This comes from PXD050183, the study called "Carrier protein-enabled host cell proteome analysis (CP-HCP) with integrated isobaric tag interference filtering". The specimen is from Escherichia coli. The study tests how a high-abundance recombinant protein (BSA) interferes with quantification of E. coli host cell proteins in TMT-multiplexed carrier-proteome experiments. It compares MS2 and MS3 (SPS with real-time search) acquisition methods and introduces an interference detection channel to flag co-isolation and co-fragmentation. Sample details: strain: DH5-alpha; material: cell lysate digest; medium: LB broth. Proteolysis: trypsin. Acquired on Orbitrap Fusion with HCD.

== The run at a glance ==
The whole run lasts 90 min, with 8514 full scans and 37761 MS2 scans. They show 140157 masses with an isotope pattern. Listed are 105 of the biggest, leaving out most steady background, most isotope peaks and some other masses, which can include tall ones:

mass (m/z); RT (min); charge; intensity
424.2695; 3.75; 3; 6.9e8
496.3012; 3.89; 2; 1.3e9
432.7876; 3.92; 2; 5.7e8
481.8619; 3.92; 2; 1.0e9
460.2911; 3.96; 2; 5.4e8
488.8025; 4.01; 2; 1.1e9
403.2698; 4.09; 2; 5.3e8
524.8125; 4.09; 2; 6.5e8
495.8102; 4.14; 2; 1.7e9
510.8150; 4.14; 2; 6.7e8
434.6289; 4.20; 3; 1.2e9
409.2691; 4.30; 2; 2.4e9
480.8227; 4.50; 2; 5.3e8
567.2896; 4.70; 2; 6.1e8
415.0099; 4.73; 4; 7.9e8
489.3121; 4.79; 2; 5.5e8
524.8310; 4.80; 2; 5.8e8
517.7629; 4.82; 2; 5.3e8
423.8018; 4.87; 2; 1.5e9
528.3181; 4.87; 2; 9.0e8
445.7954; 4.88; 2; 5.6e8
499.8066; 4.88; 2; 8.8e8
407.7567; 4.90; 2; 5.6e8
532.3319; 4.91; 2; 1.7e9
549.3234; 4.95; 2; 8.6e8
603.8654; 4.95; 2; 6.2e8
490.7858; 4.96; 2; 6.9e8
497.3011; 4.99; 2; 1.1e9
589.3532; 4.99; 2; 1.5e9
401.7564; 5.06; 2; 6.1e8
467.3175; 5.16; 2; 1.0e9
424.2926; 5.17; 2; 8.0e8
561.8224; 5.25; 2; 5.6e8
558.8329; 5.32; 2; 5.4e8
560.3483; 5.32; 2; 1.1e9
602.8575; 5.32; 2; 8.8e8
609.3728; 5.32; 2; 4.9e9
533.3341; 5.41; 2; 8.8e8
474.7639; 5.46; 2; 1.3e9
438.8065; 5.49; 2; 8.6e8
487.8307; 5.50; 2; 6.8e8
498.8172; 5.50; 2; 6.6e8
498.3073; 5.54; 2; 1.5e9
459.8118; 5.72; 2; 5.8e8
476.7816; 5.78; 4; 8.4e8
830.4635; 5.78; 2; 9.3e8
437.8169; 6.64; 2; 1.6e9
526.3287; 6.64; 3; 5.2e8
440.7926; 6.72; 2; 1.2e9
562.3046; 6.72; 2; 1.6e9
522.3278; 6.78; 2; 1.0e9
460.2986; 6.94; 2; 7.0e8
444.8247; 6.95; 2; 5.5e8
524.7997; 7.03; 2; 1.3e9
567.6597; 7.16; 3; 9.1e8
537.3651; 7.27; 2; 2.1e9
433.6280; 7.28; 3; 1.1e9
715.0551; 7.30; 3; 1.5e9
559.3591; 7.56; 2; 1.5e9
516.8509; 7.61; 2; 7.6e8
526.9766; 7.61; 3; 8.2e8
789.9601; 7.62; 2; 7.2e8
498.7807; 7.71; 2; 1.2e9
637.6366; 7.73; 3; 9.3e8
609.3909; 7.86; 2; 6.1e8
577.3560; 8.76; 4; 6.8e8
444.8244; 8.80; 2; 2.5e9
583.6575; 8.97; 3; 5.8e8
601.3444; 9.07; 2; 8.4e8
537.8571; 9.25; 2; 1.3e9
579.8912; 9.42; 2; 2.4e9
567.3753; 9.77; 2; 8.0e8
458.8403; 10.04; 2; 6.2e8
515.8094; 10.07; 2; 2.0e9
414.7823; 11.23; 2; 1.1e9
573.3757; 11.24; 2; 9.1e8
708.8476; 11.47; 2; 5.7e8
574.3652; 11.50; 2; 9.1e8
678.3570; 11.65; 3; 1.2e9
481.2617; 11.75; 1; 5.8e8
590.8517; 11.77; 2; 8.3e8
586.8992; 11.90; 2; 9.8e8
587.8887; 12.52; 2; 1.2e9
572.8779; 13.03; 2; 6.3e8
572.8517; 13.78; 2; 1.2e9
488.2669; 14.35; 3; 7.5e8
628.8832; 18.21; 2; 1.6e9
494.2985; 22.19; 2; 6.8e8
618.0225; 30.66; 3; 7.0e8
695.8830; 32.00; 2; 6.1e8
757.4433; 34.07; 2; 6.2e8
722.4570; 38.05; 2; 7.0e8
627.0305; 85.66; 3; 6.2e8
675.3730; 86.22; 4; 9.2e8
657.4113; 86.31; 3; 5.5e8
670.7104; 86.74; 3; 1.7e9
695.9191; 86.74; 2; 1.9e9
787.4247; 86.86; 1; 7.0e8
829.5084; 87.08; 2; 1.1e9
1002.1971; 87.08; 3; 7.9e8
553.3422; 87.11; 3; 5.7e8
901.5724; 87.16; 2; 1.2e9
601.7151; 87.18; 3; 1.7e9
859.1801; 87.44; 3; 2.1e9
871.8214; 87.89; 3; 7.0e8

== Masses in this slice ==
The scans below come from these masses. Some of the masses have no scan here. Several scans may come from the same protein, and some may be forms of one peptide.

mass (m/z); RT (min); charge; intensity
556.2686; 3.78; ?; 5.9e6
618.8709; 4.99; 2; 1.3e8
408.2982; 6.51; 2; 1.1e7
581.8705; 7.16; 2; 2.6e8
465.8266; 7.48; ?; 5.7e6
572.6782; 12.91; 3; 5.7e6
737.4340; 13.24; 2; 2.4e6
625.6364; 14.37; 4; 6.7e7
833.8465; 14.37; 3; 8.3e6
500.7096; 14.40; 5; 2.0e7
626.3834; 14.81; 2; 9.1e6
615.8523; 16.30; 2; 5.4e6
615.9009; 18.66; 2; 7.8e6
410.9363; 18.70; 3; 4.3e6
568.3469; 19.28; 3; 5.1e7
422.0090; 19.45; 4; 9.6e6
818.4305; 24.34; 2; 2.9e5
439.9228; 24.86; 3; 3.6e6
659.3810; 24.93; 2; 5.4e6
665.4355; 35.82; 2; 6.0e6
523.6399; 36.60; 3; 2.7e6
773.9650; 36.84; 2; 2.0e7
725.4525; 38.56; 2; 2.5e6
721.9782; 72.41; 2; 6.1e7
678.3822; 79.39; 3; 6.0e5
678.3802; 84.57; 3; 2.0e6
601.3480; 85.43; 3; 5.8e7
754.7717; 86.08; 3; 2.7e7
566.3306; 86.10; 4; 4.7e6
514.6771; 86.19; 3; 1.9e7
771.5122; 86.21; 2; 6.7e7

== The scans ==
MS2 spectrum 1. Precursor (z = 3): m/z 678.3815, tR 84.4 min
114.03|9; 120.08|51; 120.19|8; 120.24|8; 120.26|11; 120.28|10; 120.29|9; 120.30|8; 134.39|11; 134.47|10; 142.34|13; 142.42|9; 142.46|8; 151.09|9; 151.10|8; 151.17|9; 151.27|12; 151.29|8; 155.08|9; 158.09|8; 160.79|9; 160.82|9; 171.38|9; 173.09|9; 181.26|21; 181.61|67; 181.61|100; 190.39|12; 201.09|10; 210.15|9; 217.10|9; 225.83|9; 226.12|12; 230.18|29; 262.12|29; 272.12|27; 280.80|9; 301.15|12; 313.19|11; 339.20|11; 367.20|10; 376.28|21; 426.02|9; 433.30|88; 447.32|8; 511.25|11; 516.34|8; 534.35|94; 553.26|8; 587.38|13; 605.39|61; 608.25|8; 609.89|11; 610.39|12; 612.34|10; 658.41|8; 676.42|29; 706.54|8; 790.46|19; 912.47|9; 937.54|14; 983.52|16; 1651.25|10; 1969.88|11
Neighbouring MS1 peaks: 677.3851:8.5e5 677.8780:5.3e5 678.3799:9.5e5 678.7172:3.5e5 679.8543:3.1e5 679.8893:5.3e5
Assigned peaks: y1 +K[+229.1629] (376.28) | y2 +G (433.30) | y3 +T (534.35) | y4 +A (605.39) | y5 +A (676.42) | y6 +N (790.46) | y7 +F (937.54) | b2 +EA (201.09) | b3 +A (272.12) | b6 +IQV (612.34) | b9 +SNV (912.47) | b10 +A (983.52) | y3-H2O (516.34) | y4-H2O (587.38) | y5-H2O (658.41) | b4-H2O (367.20) | a2 (173.09) | FN internal (262.12) | VSN internal (301.15) | AIQ internal (313.19) | Imm-F (120.08)
Proposed sequence: EAAIQVSNVAIFNAATGK[+229.1629]
ID confidence: 99%

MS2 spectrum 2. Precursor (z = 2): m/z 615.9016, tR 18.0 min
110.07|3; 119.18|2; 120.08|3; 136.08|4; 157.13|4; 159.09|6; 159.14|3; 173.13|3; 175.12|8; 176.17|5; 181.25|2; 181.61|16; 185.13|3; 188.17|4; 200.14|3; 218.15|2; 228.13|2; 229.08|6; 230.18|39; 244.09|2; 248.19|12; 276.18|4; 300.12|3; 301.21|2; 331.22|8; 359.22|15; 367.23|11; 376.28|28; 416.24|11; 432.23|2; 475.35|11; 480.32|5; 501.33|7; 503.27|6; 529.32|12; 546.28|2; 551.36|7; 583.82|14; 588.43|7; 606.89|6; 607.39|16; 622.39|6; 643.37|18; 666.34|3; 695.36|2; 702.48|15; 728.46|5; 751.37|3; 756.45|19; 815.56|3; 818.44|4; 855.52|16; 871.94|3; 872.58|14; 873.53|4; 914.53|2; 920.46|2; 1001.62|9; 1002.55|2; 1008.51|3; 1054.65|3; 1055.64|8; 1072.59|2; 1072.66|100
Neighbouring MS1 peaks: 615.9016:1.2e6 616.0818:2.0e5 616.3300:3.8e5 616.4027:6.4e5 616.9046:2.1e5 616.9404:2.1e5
Assigned peaks: y1 +K[+229.1629] (376.28) | y2 +V (475.35) | y3 +L (588.43) | y4 +N (702.48) | y5 +I (815.56) | y6 +G (872.58) | b1 +[+229.1629]-E (359.22) | b2 +G (416.24) | b3 +I (529.32) | b4 +N (643.37) | b5 +L (756.45) | b6 +V (855.52) | a1 (331.22) | a3 (501.33) | a5 (728.46) | parent-H2O 2+ (606.89) | parent-NH3 2+ (607.39)
Proposed sequence: [+229.1629]-EGINLVK[+229.1629]
ID confidence: 99%

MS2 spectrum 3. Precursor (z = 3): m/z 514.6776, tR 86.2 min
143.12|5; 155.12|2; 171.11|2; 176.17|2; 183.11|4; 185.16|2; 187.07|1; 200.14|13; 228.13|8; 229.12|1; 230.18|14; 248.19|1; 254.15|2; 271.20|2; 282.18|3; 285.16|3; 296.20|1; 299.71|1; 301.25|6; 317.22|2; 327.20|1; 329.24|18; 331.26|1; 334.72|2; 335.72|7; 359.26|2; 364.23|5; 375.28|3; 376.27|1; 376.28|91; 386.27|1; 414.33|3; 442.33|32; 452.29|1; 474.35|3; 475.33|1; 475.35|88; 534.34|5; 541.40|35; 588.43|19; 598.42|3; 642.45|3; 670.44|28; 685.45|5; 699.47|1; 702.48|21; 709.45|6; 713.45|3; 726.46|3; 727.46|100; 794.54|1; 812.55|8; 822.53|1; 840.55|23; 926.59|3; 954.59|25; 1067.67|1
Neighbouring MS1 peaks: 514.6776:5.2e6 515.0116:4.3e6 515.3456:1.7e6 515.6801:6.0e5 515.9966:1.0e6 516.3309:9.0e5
Relative to scan 2, the neutral mass is about 311.22 Da heavier. Shared peaks include scan 2's y1, y2, y3 and y4. Shifted by that mass: that scan's b1 to 670.44 (b4 here), b2 to 727.46 (b5 here), b3 to 840.55 (b6 here), b4 to 954.59 (b7 here), b5 to 1067.67 (b8 here).
Assigned peaks: y1 +K[+229.1629] (376.28) | y2 +V (475.35) | y3 +L (588.43) | y4 +N (702.48) | b1 +[+229.1629]-V (329.24) | b2 +I (442.33) | b3 +V (541.40) | b4 +E (670.44) | b5 +G (727.46) | b6 +I (840.55) | b7 +N (954.59) | b8 +L (1067.67) | y1-NH3 (359.26) | y4-NH3 (685.45) | b5-H2O (709.45) | b6-H2O (822.53) | a1 (301.25) | a2 (414.33) | a4 (642.45) | a5 (699.47) | a6 (812.55) | a7 (926.59) | GI-CO internal (143.12) | GI internal (171.11) | EG internal (187.07) | IN-CO internal (200.14) | IN internal (228.13)
Proposed sequence: [+229.1629]-VIVEGINLVK[+229.1629]
ID confidence: 99%

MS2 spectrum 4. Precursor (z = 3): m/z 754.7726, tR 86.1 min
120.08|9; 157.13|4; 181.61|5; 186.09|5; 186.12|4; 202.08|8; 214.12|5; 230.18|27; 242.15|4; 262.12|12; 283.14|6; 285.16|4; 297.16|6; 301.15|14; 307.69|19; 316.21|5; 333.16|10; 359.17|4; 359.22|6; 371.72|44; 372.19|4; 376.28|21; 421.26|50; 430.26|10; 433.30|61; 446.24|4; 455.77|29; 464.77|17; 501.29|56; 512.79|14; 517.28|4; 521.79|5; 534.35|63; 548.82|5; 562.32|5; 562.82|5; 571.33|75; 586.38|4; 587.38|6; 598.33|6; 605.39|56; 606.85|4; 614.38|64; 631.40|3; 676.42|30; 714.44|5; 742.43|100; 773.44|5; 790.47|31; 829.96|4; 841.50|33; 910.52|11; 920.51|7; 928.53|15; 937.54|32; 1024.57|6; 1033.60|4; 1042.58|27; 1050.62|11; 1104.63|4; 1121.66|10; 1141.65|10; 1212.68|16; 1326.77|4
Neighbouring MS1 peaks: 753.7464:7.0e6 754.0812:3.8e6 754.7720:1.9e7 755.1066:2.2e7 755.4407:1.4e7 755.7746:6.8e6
Compared with scan 1, this peptide measures about 229.17 Da heavier. Recurring here: that scan's y1, y2, y3, y4, y5, y6 and y7. Shifted by that mass: that scan's b2 to 430.26, b3 to 501.29, b6 to 841.50, b9 to 1141.65, b10 to 1212.68.
Assigned peaks: y1 +K[+229.1629] (376.28) | y2 +G (433.30) | y3 +T (534.35) | y4 +A (605.39) | y5 +A (676.42) | y6 +N (790.47) | y7 +F (937.54) | y8 +I (1050.62) | y9 +A (1121.66) | b1 +[+229.1629]-E (359.22) | b2 +A (430.26) | b3 +A (501.29) | b4 +I (614.38) | b5 +Q (742.43) | b6 +V (841.50) | b7 +S (928.53) | b8 +N (1042.58) | b9 +V (1141.65) | b10 +A (1212.68) | y4-H2O (587.38) | y6-NH3 (773.44) | y7-NH3 (920.51) | y8-NH3 (1033.60) | y9-NH3 (1104.63) | b7-H2O (910.52) | b8-H2O (1024.57) | a4 (586.38) | a5 (714.44) | NA internal (186.09) | NV-CO internal (186.12) | SN internal (202.08) | NV internal (214.12) | IQ internal (242.15) | FN internal (262.12) | VSN-H2O internal (283.14) | NVA internal (285.16) | VSN internal (301.15) | FNA internal (333.16) | SNVA internal (372.19) | AIFN internal (446.24) | Imm-F (120.08)
Proposed sequence: [+229.1629]-EAAIQVSNVAIFNAATGK[+229.1629]
ID confidence: 99%

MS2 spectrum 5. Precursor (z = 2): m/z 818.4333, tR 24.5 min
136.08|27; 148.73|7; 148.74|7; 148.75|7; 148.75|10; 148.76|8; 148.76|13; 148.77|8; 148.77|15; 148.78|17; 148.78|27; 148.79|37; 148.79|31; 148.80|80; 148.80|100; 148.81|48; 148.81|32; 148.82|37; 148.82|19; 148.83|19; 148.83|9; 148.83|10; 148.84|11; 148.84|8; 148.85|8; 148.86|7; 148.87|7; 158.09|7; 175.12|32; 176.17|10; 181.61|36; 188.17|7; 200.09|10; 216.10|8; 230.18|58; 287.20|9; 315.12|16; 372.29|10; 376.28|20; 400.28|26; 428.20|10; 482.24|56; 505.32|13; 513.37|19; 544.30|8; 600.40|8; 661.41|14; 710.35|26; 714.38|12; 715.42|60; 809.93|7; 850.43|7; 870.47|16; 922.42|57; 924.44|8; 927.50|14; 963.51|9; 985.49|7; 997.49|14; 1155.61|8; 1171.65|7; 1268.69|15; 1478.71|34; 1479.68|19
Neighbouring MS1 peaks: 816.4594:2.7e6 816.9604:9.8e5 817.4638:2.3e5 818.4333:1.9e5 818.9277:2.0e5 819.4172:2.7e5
Assigned peaks: y1 +R (175.12) | y4 +GSY (482.24) | b1 +[+229.1629]-G (287.20) | b2 +L (400.28) | b3 +I (513.37) | b4 +S (600.40) | b5 +D (715.42) | b7 +PD (927.50) | y1-NH3 (158.09) | a2 (372.29) | parent-NH3 2+ (809.93) | Imm-Y (136.08)
Proposed sequence: [+229.1629]-GLISDPDLNGSYR
ID confidence: 99%

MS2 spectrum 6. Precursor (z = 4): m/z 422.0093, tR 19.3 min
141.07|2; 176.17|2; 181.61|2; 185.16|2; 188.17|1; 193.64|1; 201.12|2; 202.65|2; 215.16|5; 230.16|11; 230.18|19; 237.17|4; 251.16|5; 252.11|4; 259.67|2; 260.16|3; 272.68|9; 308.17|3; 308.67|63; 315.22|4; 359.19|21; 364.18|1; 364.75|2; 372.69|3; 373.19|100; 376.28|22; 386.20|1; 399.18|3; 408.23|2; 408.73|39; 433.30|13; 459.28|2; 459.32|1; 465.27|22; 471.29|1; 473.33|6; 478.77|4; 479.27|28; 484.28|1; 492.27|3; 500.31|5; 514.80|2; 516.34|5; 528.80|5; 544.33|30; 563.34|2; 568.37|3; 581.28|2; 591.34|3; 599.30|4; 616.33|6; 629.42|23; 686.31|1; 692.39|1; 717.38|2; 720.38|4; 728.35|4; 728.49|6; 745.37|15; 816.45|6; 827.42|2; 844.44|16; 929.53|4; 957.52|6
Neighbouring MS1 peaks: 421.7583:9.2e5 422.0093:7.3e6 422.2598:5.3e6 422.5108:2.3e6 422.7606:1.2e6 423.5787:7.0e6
Assigned peaks: y1 +K[+229.1629] (376.28) | y2 +G (433.30) | y3 +T[-18.0106] (516.34) | y4 +L (629.42) | y4 2+ (315.22) | y5 +V (728.49) | y5 2+ (364.75) | b1 2+ +[+229.1629]-R (193.64) | b2 2+ +D (251.16) | b3 +D (616.33) | b3 2+ (308.67) | b4 +E (745.37) | b4 2+ (373.19) | b5 +V (844.44) | b6 +I (957.52) | b6 2+ (479.27) | b7 2+ +V (528.80) | b2-NH3 (484.28) | b3-NH3 (599.30) | b4-NH3 (728.35) | b4-H2O 2+ (364.18) | b5-NH3 (827.42) | a4 (717.38) | a5 (816.45) | a6 (929.53) | T[-18.0106]G internal (141.07)
Proposed sequence: [+229.1629]-RDDEVIVLT[-18.0106]GK[+229.1629]
ID confidence: 90%

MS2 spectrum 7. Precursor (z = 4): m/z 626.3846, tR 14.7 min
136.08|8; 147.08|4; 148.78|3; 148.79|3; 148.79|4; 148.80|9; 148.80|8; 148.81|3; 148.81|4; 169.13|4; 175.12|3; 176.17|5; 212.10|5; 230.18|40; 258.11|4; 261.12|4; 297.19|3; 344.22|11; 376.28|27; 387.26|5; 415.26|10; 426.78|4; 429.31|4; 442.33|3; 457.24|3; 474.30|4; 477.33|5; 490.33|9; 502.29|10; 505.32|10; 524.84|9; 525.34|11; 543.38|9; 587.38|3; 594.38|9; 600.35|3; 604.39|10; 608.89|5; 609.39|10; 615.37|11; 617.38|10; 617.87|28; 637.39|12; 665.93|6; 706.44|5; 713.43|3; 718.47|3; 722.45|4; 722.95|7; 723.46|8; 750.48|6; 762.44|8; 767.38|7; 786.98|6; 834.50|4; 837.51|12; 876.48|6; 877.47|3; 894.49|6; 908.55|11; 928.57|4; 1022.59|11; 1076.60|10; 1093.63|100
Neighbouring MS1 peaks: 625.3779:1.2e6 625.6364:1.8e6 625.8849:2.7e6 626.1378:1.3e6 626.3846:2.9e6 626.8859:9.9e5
Assigned peaks: y1 +K[+229.1629] (376.28) | y2 +E (505.32) | y3 +V (604.39) | y7 (928.57) | b3 2+ +[+229.1629]-HQK[+229.1629] (426.78) | b5 2+ +PV (524.84) | b7 2+ +PA (608.89) | b9 2+ +LN[+0.9840] (722.95) | b10 2+ +Q (786.98) | b5 2+ M+1 (525.34) | b7 2+ M+1 (609.39) | b9 2+ M+1 (723.46)
Proposed sequence: [+229.1629]-HQK[+229.1629]PVPALN[+0.9840]QPGGIVEK[+229.1629] selected as M+2
ID confidence: 35%
Not ruled out: [+229.1629]-HQK[+229.1629]PVPALNQPGGIVEK[+229.1629] selected as M+3 - 30%; [+229.1629]-HQK[+229.1629]PVPALNQ[+0.9840]PGGIVEK[+229.1629] selected as M+2 - 20%
Either deamidation, or the instrument picked a heavier isotope.

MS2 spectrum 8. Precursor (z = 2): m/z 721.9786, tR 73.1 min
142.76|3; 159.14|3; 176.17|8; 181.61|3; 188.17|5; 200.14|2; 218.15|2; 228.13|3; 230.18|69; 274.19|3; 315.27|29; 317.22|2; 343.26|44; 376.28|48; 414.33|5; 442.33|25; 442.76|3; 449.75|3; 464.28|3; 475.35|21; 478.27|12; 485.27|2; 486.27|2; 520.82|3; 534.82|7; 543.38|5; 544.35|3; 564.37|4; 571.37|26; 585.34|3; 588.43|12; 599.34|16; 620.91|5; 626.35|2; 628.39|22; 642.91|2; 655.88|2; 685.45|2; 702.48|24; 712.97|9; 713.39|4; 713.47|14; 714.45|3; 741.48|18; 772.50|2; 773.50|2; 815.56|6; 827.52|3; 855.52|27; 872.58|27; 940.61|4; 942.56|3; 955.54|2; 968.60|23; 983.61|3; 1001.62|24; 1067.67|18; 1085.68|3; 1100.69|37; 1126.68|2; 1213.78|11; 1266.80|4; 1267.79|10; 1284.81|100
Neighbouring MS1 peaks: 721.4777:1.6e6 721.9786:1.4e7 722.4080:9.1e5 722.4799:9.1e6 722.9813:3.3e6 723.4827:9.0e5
Relative to scan 3, this peptide measures about 99.07 Da lighter. The peaks in common include that scan's y1, y2, y3 and y4. Moved by the same mass: scan 3's b2 to 343.26 (b1 here), b3 to 442.33 (b2 here), b4 to 571.37 (b3 here), b5 to 628.39 (b4 here), b6 to 741.48 (b5 here).
Assigned peaks: y1 +K[+229.1629] (376.28) | y2 +V (475.35) | y3 +L (588.43) | y4 +N (702.48) | y5 +I (815.56) | y6 +G (872.58) | y7 +E (1001.62) | y8 +V (1100.69) | b1 +[+229.1629]-I (343.26) | b2 +V (442.33) | b3 +E (571.37) | b4 +G (628.39) | b5 +I (741.48) | b6 +N (855.52) | b7 +L (968.60) | b8 +V (1067.67) | y4-NH3 (685.45) | y7-H2O (983.61) | a1 (315.27) | a2 (414.33) | a3 (543.38) | a6 (827.52) | a7 (940.61) | parent-H2O 2+ (712.97) | parent-NH3 2+ (713.47) | IN-CO internal (200.14) | IN internal (228.13)
Proposed sequence: [+229.1629]-IVEGINLVK[+229.1629]
ID confidence: 99%

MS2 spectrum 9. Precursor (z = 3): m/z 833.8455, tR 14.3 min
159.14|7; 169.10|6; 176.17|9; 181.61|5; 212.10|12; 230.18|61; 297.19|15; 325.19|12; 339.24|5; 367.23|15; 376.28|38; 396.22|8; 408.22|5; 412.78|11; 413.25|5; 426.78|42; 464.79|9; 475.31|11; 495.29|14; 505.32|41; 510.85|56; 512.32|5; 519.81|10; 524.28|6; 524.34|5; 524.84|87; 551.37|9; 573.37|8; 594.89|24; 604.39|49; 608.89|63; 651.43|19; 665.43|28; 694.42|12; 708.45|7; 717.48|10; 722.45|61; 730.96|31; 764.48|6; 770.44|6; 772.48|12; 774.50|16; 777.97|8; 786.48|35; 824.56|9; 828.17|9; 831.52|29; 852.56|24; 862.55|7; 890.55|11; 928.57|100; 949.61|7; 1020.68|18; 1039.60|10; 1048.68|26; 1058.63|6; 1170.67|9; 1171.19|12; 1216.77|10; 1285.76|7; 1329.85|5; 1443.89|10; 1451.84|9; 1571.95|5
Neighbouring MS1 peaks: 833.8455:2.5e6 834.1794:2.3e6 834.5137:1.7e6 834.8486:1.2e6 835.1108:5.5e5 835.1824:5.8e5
Assigned peaks: y1 +K[+229.1629] (376.28) | y2 +E (505.32) | y3 +V (604.39) | y4 +I (717.48) | y5 +G (774.50) | y6 +G (831.52) | y7 +P (928.57) | y7 2+ (464.79) | y9 +NQ (1170.67) | y12 +PAL (1451.84) | b1 +[+229.1629]-H (367.23) | b2 +Q (495.29) | b3 +K[+229.1629] (852.56) | b3 2+ (426.78) | b4 +P (949.61) | b4 2+ (475.31) | b5 +V (1048.68) | b5 2+ (524.84) | b6 2+ +P (573.37) | b7 +A (1216.77) | b7 2+ (608.89) | b8 +L (1329.85) | b8 2+ (665.43) | b9 +N (1443.89) | b9 2+ (722.45) | b10 +Q (1571.95) | b10 2+ (786.48) | y8-NH3 (1039.60) | y8-H2O 2+ (519.81) | y16-NH3 2+ (1058.63) | b10-NH3 2+ (777.97) | a1 (339.24) | a3 (824.56) | a5 (1020.68) | parent-NH3 3+ (828.17) | PA internal (169.10) | PGG internal (212.10)
Proposed sequence: [+229.1629]-HQK[+229.1629]PVPALNQPGGIVEK[+229.1629]
ID confidence: 99%

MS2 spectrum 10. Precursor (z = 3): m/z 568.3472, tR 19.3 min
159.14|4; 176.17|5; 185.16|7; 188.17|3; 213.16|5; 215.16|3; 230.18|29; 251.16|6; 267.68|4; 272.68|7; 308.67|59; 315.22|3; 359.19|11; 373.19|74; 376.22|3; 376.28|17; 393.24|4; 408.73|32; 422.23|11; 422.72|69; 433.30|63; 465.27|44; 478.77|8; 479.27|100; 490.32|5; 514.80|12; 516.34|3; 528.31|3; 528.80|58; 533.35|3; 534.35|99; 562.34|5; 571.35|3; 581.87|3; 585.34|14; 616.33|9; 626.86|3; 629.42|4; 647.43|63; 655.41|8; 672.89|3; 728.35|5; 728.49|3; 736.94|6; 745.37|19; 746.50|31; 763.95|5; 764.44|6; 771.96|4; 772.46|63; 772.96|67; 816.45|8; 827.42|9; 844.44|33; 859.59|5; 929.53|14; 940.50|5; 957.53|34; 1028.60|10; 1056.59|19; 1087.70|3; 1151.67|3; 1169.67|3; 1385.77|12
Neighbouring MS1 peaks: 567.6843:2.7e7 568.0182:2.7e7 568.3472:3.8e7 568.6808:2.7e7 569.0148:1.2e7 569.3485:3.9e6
Against scan 6, the neutral mass is about 18.01 Da heavier. Shared peaks include scan 6's b4, b4 2+, b5, b6, b6 2+, b7 2+, y1 and y2. Shifted by that mass: scan 6's y3 to 534.35, y4 to 647.43, y5 to 746.50.
Assigned peaks: y1 +K[+229.1629] (376.28) | y2 +G (433.30) | y3 +T (534.35) | y3 2+ (267.68) | y4 +L (647.43) | y5 +V (746.50) | y6 +I (859.59) | y8 +EV (1087.70) | b2 2+ +[+229.1629]-RD (251.16) | b3 +D (616.33) | b3 2+ (308.67) | b4 +E (745.37) | b4 2+ (373.19) | b5 +V (844.44) | b5 2+ (422.72) | b6 +I (957.53) | b6 2+ (479.27) | b7 +V (1056.59) | b7 2+ (528.80) | b8 +L (1169.67) | b8 2+ (585.34) | y3-H2O (516.34) | y4-H2O (629.42) | y4-H2O 2+ (315.22) | y5-H2O (728.49) | b4-NH3 (728.35) | b5-NH3 (827.42) | b6-NH3 (940.50) | b8-H2O (1151.67) | b9-H2O 2+ (626.86) | a5 (816.45) | a6 (929.53) | a7 (1028.60) | parent-H2O 3+ (562.34) | VI-CO internal (185.16) | VI internal (213.16)
Proposed sequence: [+229.1629]-RDDEVIVLTGK[+229.1629]
ID confidence: 99%

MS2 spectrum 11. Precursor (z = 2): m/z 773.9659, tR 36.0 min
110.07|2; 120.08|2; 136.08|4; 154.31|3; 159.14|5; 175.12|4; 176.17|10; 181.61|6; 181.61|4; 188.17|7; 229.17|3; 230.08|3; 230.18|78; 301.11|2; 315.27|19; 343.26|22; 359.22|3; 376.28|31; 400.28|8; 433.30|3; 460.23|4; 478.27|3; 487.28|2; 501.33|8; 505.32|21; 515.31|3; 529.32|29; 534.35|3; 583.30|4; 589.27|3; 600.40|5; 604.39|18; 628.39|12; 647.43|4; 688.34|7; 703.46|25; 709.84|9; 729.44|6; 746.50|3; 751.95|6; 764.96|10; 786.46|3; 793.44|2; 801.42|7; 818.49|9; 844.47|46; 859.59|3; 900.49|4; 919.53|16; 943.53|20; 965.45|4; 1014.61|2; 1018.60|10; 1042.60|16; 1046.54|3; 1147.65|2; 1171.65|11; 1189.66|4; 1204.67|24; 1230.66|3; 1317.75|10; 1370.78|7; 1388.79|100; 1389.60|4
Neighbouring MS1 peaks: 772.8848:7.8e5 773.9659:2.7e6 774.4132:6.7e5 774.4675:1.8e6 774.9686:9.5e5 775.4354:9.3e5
Compared with scan 10, this peptide measures about 156.10 Da lighter. The peaks in common include that scan's y1, y2, y3, y4, y5 and y6. Shifted by that mass: scan 10's b3 to 460.23 (b2 here), b4 to 589.27 (b3 here), b5 to 688.34 (b4 here), b6 to 801.42 (b5 here), b7 to 900.49 (b6 here).
Assigned peaks: y1 +K[+229.1629] (376.28) | y2 +G (433.30) | y3 +T (534.35) | y4 +L (647.43) | y5 +V (746.50) | y6 +I (859.59) | b2 +[+229.1629]-DD (460.23) | b3 +E (589.27) | b4 +V (688.34) | b5 +I (801.42) | b6 +V (900.49) | b9 +LTG (1171.65) | parent-H2O 2+ (764.96)
Proposed sequence: [+229.1629]-DDEVIVLTGK[+229.1629]
ID confidence: 90%

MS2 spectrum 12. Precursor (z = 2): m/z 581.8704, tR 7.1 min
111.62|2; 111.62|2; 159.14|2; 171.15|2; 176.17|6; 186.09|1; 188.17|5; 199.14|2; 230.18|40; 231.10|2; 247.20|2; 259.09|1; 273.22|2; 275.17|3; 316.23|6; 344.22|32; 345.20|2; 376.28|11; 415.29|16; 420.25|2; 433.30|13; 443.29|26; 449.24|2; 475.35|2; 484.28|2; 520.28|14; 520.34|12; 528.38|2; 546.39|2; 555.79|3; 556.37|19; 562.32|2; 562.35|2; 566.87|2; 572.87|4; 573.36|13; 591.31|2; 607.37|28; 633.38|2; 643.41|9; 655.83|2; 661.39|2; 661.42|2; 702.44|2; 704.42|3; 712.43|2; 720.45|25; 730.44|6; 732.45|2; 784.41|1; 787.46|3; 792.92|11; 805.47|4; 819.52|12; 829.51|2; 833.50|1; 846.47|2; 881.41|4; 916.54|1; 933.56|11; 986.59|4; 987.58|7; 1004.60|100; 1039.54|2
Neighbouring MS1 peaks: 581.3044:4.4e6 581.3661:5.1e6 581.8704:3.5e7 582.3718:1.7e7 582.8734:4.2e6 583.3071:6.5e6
Assigned peaks: y1 +K[+229.1629] (376.28) | y2 +G (433.30) | y3 +S (520.34) | y4 +S (607.37) | y5 +L (720.45) | y6 +V (819.52) | b1 +[+229.1629]-N (344.22) | b2 +V (443.29) | b3 +L (556.37) | b4 +S (643.41) | b5 +S (730.44) | b6 +G (787.46) | y5-H2O (702.44) | b5-H2O (712.43) | a1 (316.23) | a2 (415.29) | a3 (528.38) | parent-H2O 2+ (572.87) | parent-NH3 2+ (573.36)
Proposed sequence: [+229.1629]-NVLSSGK[+229.1629]
ID confidence: 99%

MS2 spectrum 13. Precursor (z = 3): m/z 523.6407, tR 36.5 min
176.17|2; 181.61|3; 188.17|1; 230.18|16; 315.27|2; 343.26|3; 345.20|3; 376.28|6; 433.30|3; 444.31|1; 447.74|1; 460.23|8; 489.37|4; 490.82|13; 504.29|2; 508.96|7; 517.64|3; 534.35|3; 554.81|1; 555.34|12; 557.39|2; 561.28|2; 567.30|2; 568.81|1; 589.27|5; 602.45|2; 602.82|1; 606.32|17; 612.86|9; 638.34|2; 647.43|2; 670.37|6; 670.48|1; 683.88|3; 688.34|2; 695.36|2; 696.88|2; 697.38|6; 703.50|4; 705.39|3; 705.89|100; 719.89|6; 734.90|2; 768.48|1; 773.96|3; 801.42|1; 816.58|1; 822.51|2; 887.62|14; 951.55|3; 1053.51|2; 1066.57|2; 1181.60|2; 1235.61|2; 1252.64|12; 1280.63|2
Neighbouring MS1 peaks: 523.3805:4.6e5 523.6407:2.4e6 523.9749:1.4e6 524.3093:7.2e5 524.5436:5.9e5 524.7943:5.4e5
Assigned peaks: none made
Proposed sequence: no peptide assigned

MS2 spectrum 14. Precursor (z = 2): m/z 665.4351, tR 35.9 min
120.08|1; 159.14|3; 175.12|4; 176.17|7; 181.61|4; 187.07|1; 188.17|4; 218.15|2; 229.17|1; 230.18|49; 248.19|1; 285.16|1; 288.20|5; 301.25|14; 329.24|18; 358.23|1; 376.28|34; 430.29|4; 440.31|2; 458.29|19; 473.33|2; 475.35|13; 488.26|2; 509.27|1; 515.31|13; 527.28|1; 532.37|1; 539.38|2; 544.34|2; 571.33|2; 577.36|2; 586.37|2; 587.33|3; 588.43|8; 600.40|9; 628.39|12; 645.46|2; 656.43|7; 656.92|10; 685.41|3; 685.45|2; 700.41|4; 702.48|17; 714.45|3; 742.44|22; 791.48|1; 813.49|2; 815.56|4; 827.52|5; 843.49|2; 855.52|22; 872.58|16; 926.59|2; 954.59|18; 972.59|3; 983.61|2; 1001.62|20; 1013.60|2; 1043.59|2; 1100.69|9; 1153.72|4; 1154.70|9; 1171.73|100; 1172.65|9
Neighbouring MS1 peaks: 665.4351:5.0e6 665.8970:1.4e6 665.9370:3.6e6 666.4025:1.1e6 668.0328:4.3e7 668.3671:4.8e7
Compared with scan 2, the neutral mass is about 99.07 Da heavier. Shared peaks include scan 2's y1, y2, y3, y4, y5 and y6. Shifted by that mass: scan 2's b1 to 458.29 (b2 here), b2 to 515.31 (b3 here), b3 to 628.39 (b4 here), b4 to 742.44 (b5 here), b5 to 855.52 (b6 here).
Assigned peaks: y1 +K[+229.1629] (376.28) | y2 +V (475.35) | y3 +L (588.43) | y4 +N (702.48) | y5 +I (815.56) | y6 +G (872.58) | y7 +E (1001.62) | b1 +[+229.1629]-V (329.24) | b2 +E (458.29) | b3 +G (515.31) | b4 +I (628.39) | b5 +N (742.44) | b6 +L (855.52) | b7 +V (954.59) | y4-NH3 (685.45) | y7-H2O (983.61) | a1 (301.25) | a2 (430.29) | a4 (600.40) | a6 (827.52) | a7 (926.59) | parent-H2O 2+ (656.43) | parent-NH3 2+ (656.92) | EG internal (187.07)
Proposed sequence: [+229.1629]-VEGINLVK[+229.1629]
ID confidence: 99%

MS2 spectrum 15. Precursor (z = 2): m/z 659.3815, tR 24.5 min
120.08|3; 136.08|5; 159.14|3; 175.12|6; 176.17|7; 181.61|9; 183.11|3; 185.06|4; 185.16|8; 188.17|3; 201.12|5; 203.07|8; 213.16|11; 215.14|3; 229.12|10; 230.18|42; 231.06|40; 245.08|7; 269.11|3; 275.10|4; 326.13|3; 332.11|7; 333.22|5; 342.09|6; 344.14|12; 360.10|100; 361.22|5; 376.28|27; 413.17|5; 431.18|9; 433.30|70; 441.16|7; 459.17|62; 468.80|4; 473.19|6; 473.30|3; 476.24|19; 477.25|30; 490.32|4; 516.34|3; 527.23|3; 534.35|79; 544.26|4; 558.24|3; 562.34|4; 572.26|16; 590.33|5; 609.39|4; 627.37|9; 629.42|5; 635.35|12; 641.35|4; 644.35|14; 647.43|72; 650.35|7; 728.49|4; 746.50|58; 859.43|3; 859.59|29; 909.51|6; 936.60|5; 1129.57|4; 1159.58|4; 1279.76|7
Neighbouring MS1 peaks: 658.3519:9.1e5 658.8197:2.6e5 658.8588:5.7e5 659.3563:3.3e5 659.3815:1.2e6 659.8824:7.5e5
Against scan 11, this peptide measures about 229.17 Da lighter. The peaks in common include that scan's y1, y2, y3, y4, y5 and y6. Moved by the same mass: scan 11's b2 to 231.06, b3 to 360.10, b4 to 459.17, b5 to 572.26.
Assigned peaks: y1 +K[+229.1629] (376.28) | y2 +G (433.30) | y3 +T (534.35) | y4 +L (647.43) | y5 +V (746.50) | y6 +I (859.59) | b2 +DD (231.06) | b3 +E (360.10) | b4 +V (459.17) | b5 +I (572.26) | y3-H2O (516.34) | y4-H2O (629.42) | y5-H2O (728.49) | b3-H2O (342.09) | b4-H2O (441.16) | a2 (203.07) | a3 (332.11) | a4 (431.18) | a5 (544.26) | VI-CO internal (185.16) | EV-CO internal (201.12) | VI internal (213.16) | LT internal (215.14) | EV internal (229.12) | DE internal (245.08) | DEV-H2O internal (326.13) | DEV internal (344.14)
Proposed sequence: DDEVIVLTGK[+229.1629]
ID confidence: 99%

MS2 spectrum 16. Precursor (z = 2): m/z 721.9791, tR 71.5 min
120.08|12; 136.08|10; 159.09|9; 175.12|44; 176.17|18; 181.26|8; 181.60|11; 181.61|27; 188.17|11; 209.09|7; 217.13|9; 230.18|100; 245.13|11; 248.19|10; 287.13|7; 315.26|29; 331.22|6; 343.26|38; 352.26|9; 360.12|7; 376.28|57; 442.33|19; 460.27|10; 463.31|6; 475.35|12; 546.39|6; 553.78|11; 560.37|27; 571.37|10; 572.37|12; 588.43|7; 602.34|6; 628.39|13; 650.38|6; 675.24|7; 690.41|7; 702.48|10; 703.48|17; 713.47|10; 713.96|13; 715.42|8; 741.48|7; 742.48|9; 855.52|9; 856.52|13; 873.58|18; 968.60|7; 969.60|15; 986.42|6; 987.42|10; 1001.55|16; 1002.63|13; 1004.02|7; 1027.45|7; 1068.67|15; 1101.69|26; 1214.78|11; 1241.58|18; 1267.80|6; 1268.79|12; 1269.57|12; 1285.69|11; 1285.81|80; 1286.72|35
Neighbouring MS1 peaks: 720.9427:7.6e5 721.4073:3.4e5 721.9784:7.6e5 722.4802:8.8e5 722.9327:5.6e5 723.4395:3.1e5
Same precursor as scan 8, but 2 min earlier. The peaks in common include scan 8's b4, b5, b6, b7, y1, y2, y3 and y4.
Assigned peaks: y1 +K[+229.1629] (376.28) | y2 +V (475.35) | y3 +L (588.43) | y4 +N (702.48) | b1 +[+229.1629]-I (343.26) | b2 +V (442.33) | b3 +E (571.37) | b4 +G (628.39) | b5 +I (741.48) | b6 +N (855.52) | b7 +L (968.60) | a1 (315.26) | parent-NH3 2+ (713.47)
Proposed sequence: [+229.1629]-IVEGINLVK[+229.1629]
ID confidence: 99%

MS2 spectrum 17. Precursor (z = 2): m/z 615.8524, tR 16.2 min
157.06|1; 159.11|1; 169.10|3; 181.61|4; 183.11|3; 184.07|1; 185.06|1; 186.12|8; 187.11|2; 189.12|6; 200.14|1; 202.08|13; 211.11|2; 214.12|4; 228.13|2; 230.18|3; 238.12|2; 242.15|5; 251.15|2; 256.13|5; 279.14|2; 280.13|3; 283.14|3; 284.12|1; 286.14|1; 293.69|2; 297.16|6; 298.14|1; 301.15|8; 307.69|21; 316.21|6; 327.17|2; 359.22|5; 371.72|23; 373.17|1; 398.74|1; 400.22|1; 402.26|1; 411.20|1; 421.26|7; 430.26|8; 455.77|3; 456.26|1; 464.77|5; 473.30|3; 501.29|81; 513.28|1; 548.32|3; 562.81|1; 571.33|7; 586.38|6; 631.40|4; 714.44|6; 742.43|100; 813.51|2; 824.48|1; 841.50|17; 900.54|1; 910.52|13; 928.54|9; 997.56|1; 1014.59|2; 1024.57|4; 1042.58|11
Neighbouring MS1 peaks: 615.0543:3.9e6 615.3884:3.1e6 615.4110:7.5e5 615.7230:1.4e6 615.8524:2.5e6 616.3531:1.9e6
Against scan 4, the neutral mass is about 1031.61 Da lighter. The peaks in common include scan 4's b1, b2, b3, b5, b6, b7 and b8.
Assigned peaks: y2 +VA (189.12) | b1 +[+229.1629]-E (359.22) | b2 +A (430.26) | b3 +A (501.29) | b5 +IQ (742.43) | b6 +V (841.50) | b7 +S (928.54) | b8 +N (1042.58) | y3-NH3 (286.14) | y4-NH3 (373.17) | b6-NH3 (824.48) | b7-H2O (910.52) | b8-H2O (1024.57) | a2 (402.26) | a3 (473.30) | a5 (714.44) | a6 (813.51) | a7 (900.54) | a8 (1014.59) | VS-CO internal (159.11) | VS-H2O internal (169.10) | SN-H2O internal (184.07) | NV-CO internal (186.12) | VS internal (187.11) | QV-CO internal (200.14) | SN internal (202.08) | NV internal (214.12) | QV internal (228.13) | IQ internal (242.15) | VSN-H2O internal (283.14) | VSN internal (301.15) | VSNV internal (400.22)
Proposed sequence: [+229.1629]-EAAIQVSNVA
ID confidence: 99%

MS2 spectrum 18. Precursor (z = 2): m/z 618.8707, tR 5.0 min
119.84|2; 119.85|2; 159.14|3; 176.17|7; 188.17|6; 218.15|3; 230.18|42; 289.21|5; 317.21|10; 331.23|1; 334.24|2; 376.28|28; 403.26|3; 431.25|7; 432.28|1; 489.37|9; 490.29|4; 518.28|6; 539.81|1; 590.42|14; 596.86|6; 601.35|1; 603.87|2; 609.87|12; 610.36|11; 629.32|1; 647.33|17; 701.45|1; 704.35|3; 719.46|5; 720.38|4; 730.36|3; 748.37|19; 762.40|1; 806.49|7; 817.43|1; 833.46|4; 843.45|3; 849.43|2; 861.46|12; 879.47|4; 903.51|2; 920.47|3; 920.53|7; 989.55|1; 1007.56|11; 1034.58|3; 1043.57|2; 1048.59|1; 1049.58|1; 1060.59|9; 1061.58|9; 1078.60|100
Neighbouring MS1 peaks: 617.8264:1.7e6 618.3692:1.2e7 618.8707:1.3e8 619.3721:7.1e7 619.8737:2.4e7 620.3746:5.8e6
Assigned peaks: y1 +K[+229.1629] (376.28) | y2 +I (489.37) | y3 +T (590.42) | y4 +E (719.46) | y5 +S (806.49) | y6 +N (920.53) | b1 +[+229.1629]-S (317.21) | b2 +N (431.25) | b3 +S (518.28) | b4 +E (647.33) | b5 +T (748.37) | b6 +I (861.46) | y4-H2O (701.45) | y6-NH3 (903.51) | b4-H2O (629.32) | b5-H2O (730.36) | b6-H2O (843.45) | a1 (289.21) | a2 (403.26) | a3 (490.29) | a5 (720.38) | a6 (833.46) | parent-H2O 2+ (609.87) | parent-NH3 2+ (610.36)
Proposed sequence: [+229.1629]-SNSETIK[+229.1629]
ID confidence: 99%

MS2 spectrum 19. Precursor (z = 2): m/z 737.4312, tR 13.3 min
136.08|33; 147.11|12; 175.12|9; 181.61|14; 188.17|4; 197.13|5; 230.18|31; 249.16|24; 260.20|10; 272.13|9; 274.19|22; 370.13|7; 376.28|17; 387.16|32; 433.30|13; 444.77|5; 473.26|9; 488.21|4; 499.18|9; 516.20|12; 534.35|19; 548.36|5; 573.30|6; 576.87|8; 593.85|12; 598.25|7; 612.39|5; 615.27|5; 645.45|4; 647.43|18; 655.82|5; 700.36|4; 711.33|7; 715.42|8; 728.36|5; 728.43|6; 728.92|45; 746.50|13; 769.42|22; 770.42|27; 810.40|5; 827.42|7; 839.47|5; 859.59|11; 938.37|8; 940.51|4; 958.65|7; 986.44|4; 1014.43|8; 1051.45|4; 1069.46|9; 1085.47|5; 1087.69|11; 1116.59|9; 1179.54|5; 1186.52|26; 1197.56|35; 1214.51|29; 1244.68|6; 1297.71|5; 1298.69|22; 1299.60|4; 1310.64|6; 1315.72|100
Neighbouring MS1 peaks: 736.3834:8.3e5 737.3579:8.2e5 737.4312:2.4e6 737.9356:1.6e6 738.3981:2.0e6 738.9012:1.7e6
Relative to scan 10, this peptide measures about 229.17 Da lighter. Recurring here: that scan's y1, y2, y3, y4, y5, y6 and y8. Moved by the same mass: scan 10's b3 to 387.16, b4 to 516.20, b5 to 615.27, b6 to 728.36, b7 to 827.42.
Assigned peaks: y1 +K[+229.1629] (376.28) | y2 +G (433.30) | y3 +T (534.35) | y4 +L (647.43) | y5 +V (746.50) | y6 +I (859.59) | y7 +V (958.65) | y8 +E (1087.69) | b2 +RD (272.13) | b3 +D (387.16) | b4 +E (516.20) | b5 +V (615.27) | b6 +I (728.36) | b7 +V (827.42) | b8 +L (940.51) | b3-NH3 (370.13) | b4-NH3 (499.18) | b5-NH3 (598.25) | b6-NH3 (711.33) | b7-NH3 (810.40) | a4 (488.21) | a6 (700.36) | parent-H2O 2+ (728.43) | parent-NH3 2+ (728.92)
Proposed sequence: RDDEVIVLTGK[+229.1629]
ID confidence: 99%

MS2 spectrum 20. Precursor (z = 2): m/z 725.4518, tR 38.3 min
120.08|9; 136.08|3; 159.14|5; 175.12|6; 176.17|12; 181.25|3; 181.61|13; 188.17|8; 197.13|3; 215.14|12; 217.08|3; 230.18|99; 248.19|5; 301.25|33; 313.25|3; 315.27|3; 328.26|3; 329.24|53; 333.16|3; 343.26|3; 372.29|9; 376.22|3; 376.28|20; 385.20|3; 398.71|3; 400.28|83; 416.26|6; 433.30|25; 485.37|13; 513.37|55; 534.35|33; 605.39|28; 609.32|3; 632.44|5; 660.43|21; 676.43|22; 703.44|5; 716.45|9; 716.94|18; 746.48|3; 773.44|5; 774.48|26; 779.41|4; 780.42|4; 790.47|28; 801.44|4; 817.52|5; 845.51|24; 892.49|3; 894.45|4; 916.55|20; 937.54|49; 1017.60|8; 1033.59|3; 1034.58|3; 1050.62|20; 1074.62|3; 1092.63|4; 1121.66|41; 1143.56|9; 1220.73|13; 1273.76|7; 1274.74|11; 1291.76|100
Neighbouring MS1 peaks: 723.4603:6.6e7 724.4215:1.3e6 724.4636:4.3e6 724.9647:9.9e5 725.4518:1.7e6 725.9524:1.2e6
Relative to scan 1, this peptide measures about 583.23 Da lighter. Recurring here: that scan's y1, y2, y3, y4, y5, y6 and y7. Moved by the same mass: that scan's b9 to 329.24 (b1 here), b10 to 400.28 (b2 here).
Assigned peaks: y1 +K[+229.1629] (376.28) | y2 +G (433.30) | y3 +T (534.35) | y4 +A (605.39) | y5 +A (676.43) | y6 +N (790.47) | y7 +F (937.54) | y8 +I (1050.62) | y9 +A (1121.66) | b1 +[+229.1629]-V (329.24) | b2 +A (400.28) | b3 +I (513.37) | b4 +F (660.43) | b5 +N (774.48) | b6 +A (845.51) | b7 +A (916.55) | b8 +T (1017.60) | b9 +G (1074.62) | y6-NH3 (773.44) | y8-NH3 (1033.59) | a1 (301.25) | a2 (372.29) | a3 (485.37) | a4 (632.44) | a5 (746.48) | a6 (817.52) | parent-H2O 2+ (716.45) | parent-NH3 2+ (716.94) | Imm-F (120.08) | y8-NH3 M+1 (1034.58)
Proposed sequence: [+229.1629]-VAIFNAATGK[+229.1629]
ID confidence: 99%

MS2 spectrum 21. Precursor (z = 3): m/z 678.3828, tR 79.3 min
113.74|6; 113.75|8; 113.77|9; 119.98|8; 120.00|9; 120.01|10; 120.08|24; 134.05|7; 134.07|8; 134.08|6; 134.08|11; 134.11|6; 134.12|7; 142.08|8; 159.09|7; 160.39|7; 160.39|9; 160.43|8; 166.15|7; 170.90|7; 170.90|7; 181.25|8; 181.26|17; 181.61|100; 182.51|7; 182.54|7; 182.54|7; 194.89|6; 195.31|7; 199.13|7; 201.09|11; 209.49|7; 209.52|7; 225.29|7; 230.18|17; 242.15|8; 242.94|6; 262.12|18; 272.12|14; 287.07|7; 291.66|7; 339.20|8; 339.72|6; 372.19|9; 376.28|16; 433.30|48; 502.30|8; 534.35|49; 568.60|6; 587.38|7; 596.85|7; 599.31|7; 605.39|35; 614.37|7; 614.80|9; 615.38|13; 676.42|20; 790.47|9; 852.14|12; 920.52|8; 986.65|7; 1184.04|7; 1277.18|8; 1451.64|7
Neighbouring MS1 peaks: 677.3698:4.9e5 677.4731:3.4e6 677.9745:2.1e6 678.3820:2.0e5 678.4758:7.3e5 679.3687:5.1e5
Same precursor as scan 1, but 5 min earlier. Recurring here: that scan's b2, b3, y1, y2, y3, y4, y5 and y6.
Assigned peaks: y1 +K[+229.1629] (376.28) | y2 +G (433.30) | y3 +T (534.35) | y4 +A (605.39) | y5 +A (676.42) | y6 +N (790.47) | b2 +EA (201.09) | b3 +A (272.12) | y4-H2O (587.38) | y7-NH3 (920.52) | SNVA internal (372.19) | Imm-F (120.08)
Proposed sequence: EAAIQVSNVAIFNAATGK[+229.1629]
ID confidence: 90%

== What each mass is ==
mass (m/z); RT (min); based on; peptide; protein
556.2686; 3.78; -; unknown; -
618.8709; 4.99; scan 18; [+229.1629]-SNSETIK[+229.1629]; rplX
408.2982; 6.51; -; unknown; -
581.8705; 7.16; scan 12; [+229.1629]-NVLSSGK[+229.1629]; rplX
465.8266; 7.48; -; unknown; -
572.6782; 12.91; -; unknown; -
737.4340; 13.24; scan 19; RDDEVIVLTGK[+229.1629]; rplX
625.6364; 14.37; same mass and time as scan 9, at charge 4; [+229.1629]-HQK[+229.1629]PVPALNQPGGIVEK[+229.1629]; rplX
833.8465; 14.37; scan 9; [+229.1629]-HQK[+229.1629]PVPALNQPGGIVEK[+229.1629]; rplX
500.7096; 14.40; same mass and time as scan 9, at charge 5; [+229.1629]-HQK[+229.1629]PVPALNQPGGIVEK[+229.1629]; rplX
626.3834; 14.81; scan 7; [+229.1629]-HQK[+229.1629]PVPALN[+0.9840]QPGGIVEK[+229.1629] selected as M+2 (uncertain); rplX
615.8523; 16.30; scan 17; [+229.1629]-EAAIQVSNVA; rplX
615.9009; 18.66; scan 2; [+229.1629]-EGINLVK[+229.1629]; rplX
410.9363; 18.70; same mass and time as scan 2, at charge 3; [+229.1629]-EGINLVK[+229.1629]; rplX
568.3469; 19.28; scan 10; [+229.1629]-RDDEVIVLTGK[+229.1629]; rplX
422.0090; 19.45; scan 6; [+229.1629]-RDDEVIVLT[-18.0106]GK[+229.1629]; rplX
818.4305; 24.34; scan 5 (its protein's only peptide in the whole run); [+229.1629]-GLISDPDLNGSYR; aroH (rests on one peptide)
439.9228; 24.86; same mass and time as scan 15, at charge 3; DDEVIVLTGK[+229.1629]; rplX
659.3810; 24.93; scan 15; DDEVIVLTGK[+229.1629]; rplX
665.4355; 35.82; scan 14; [+229.1629]-VEGINLVK[+229.1629]; rplX
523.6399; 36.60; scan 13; unknown; -
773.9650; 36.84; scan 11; [+229.1629]-DDEVIVLTGK[+229.1629]; rplX
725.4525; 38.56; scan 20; [+229.1629]-VAIFNAATGK[+229.1629]; rplX
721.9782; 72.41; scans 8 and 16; [+229.1629]-IVEGINLVK[+229.1629]; rplX
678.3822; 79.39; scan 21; EAAIQVSNVAIFNAATGK[+229.1629]; rplX
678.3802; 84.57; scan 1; EAAIQVSNVAIFNAATGK[+229.1629]; rplX
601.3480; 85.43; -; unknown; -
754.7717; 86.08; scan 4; [+229.1629]-EAAIQVSNVAIFNAATGK[+229.1629]; rplX
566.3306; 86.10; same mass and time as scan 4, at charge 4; [+229.1629]-EAAIQVSNVAIFNAATGK[+229.1629]; rplX
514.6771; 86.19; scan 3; [+229.1629]-VIVEGINLVK[+229.1629]; rplX
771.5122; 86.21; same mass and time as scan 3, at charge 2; [+229.1629]-VIVEGINLVK[+229.1629]; rplX

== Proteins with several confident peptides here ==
- Scans 1, 2, 3, 4, 6, 7, 8, 9, 10, 11, 12, 14, 15, 16, 17, 18, 19, 20 and 21: 12 peptides of Large ribosomal subunit protein uL24 (rplX, P60625). These scans cover residues 7-17, 27-43, 45-79 and 98-104 of its 104 residues.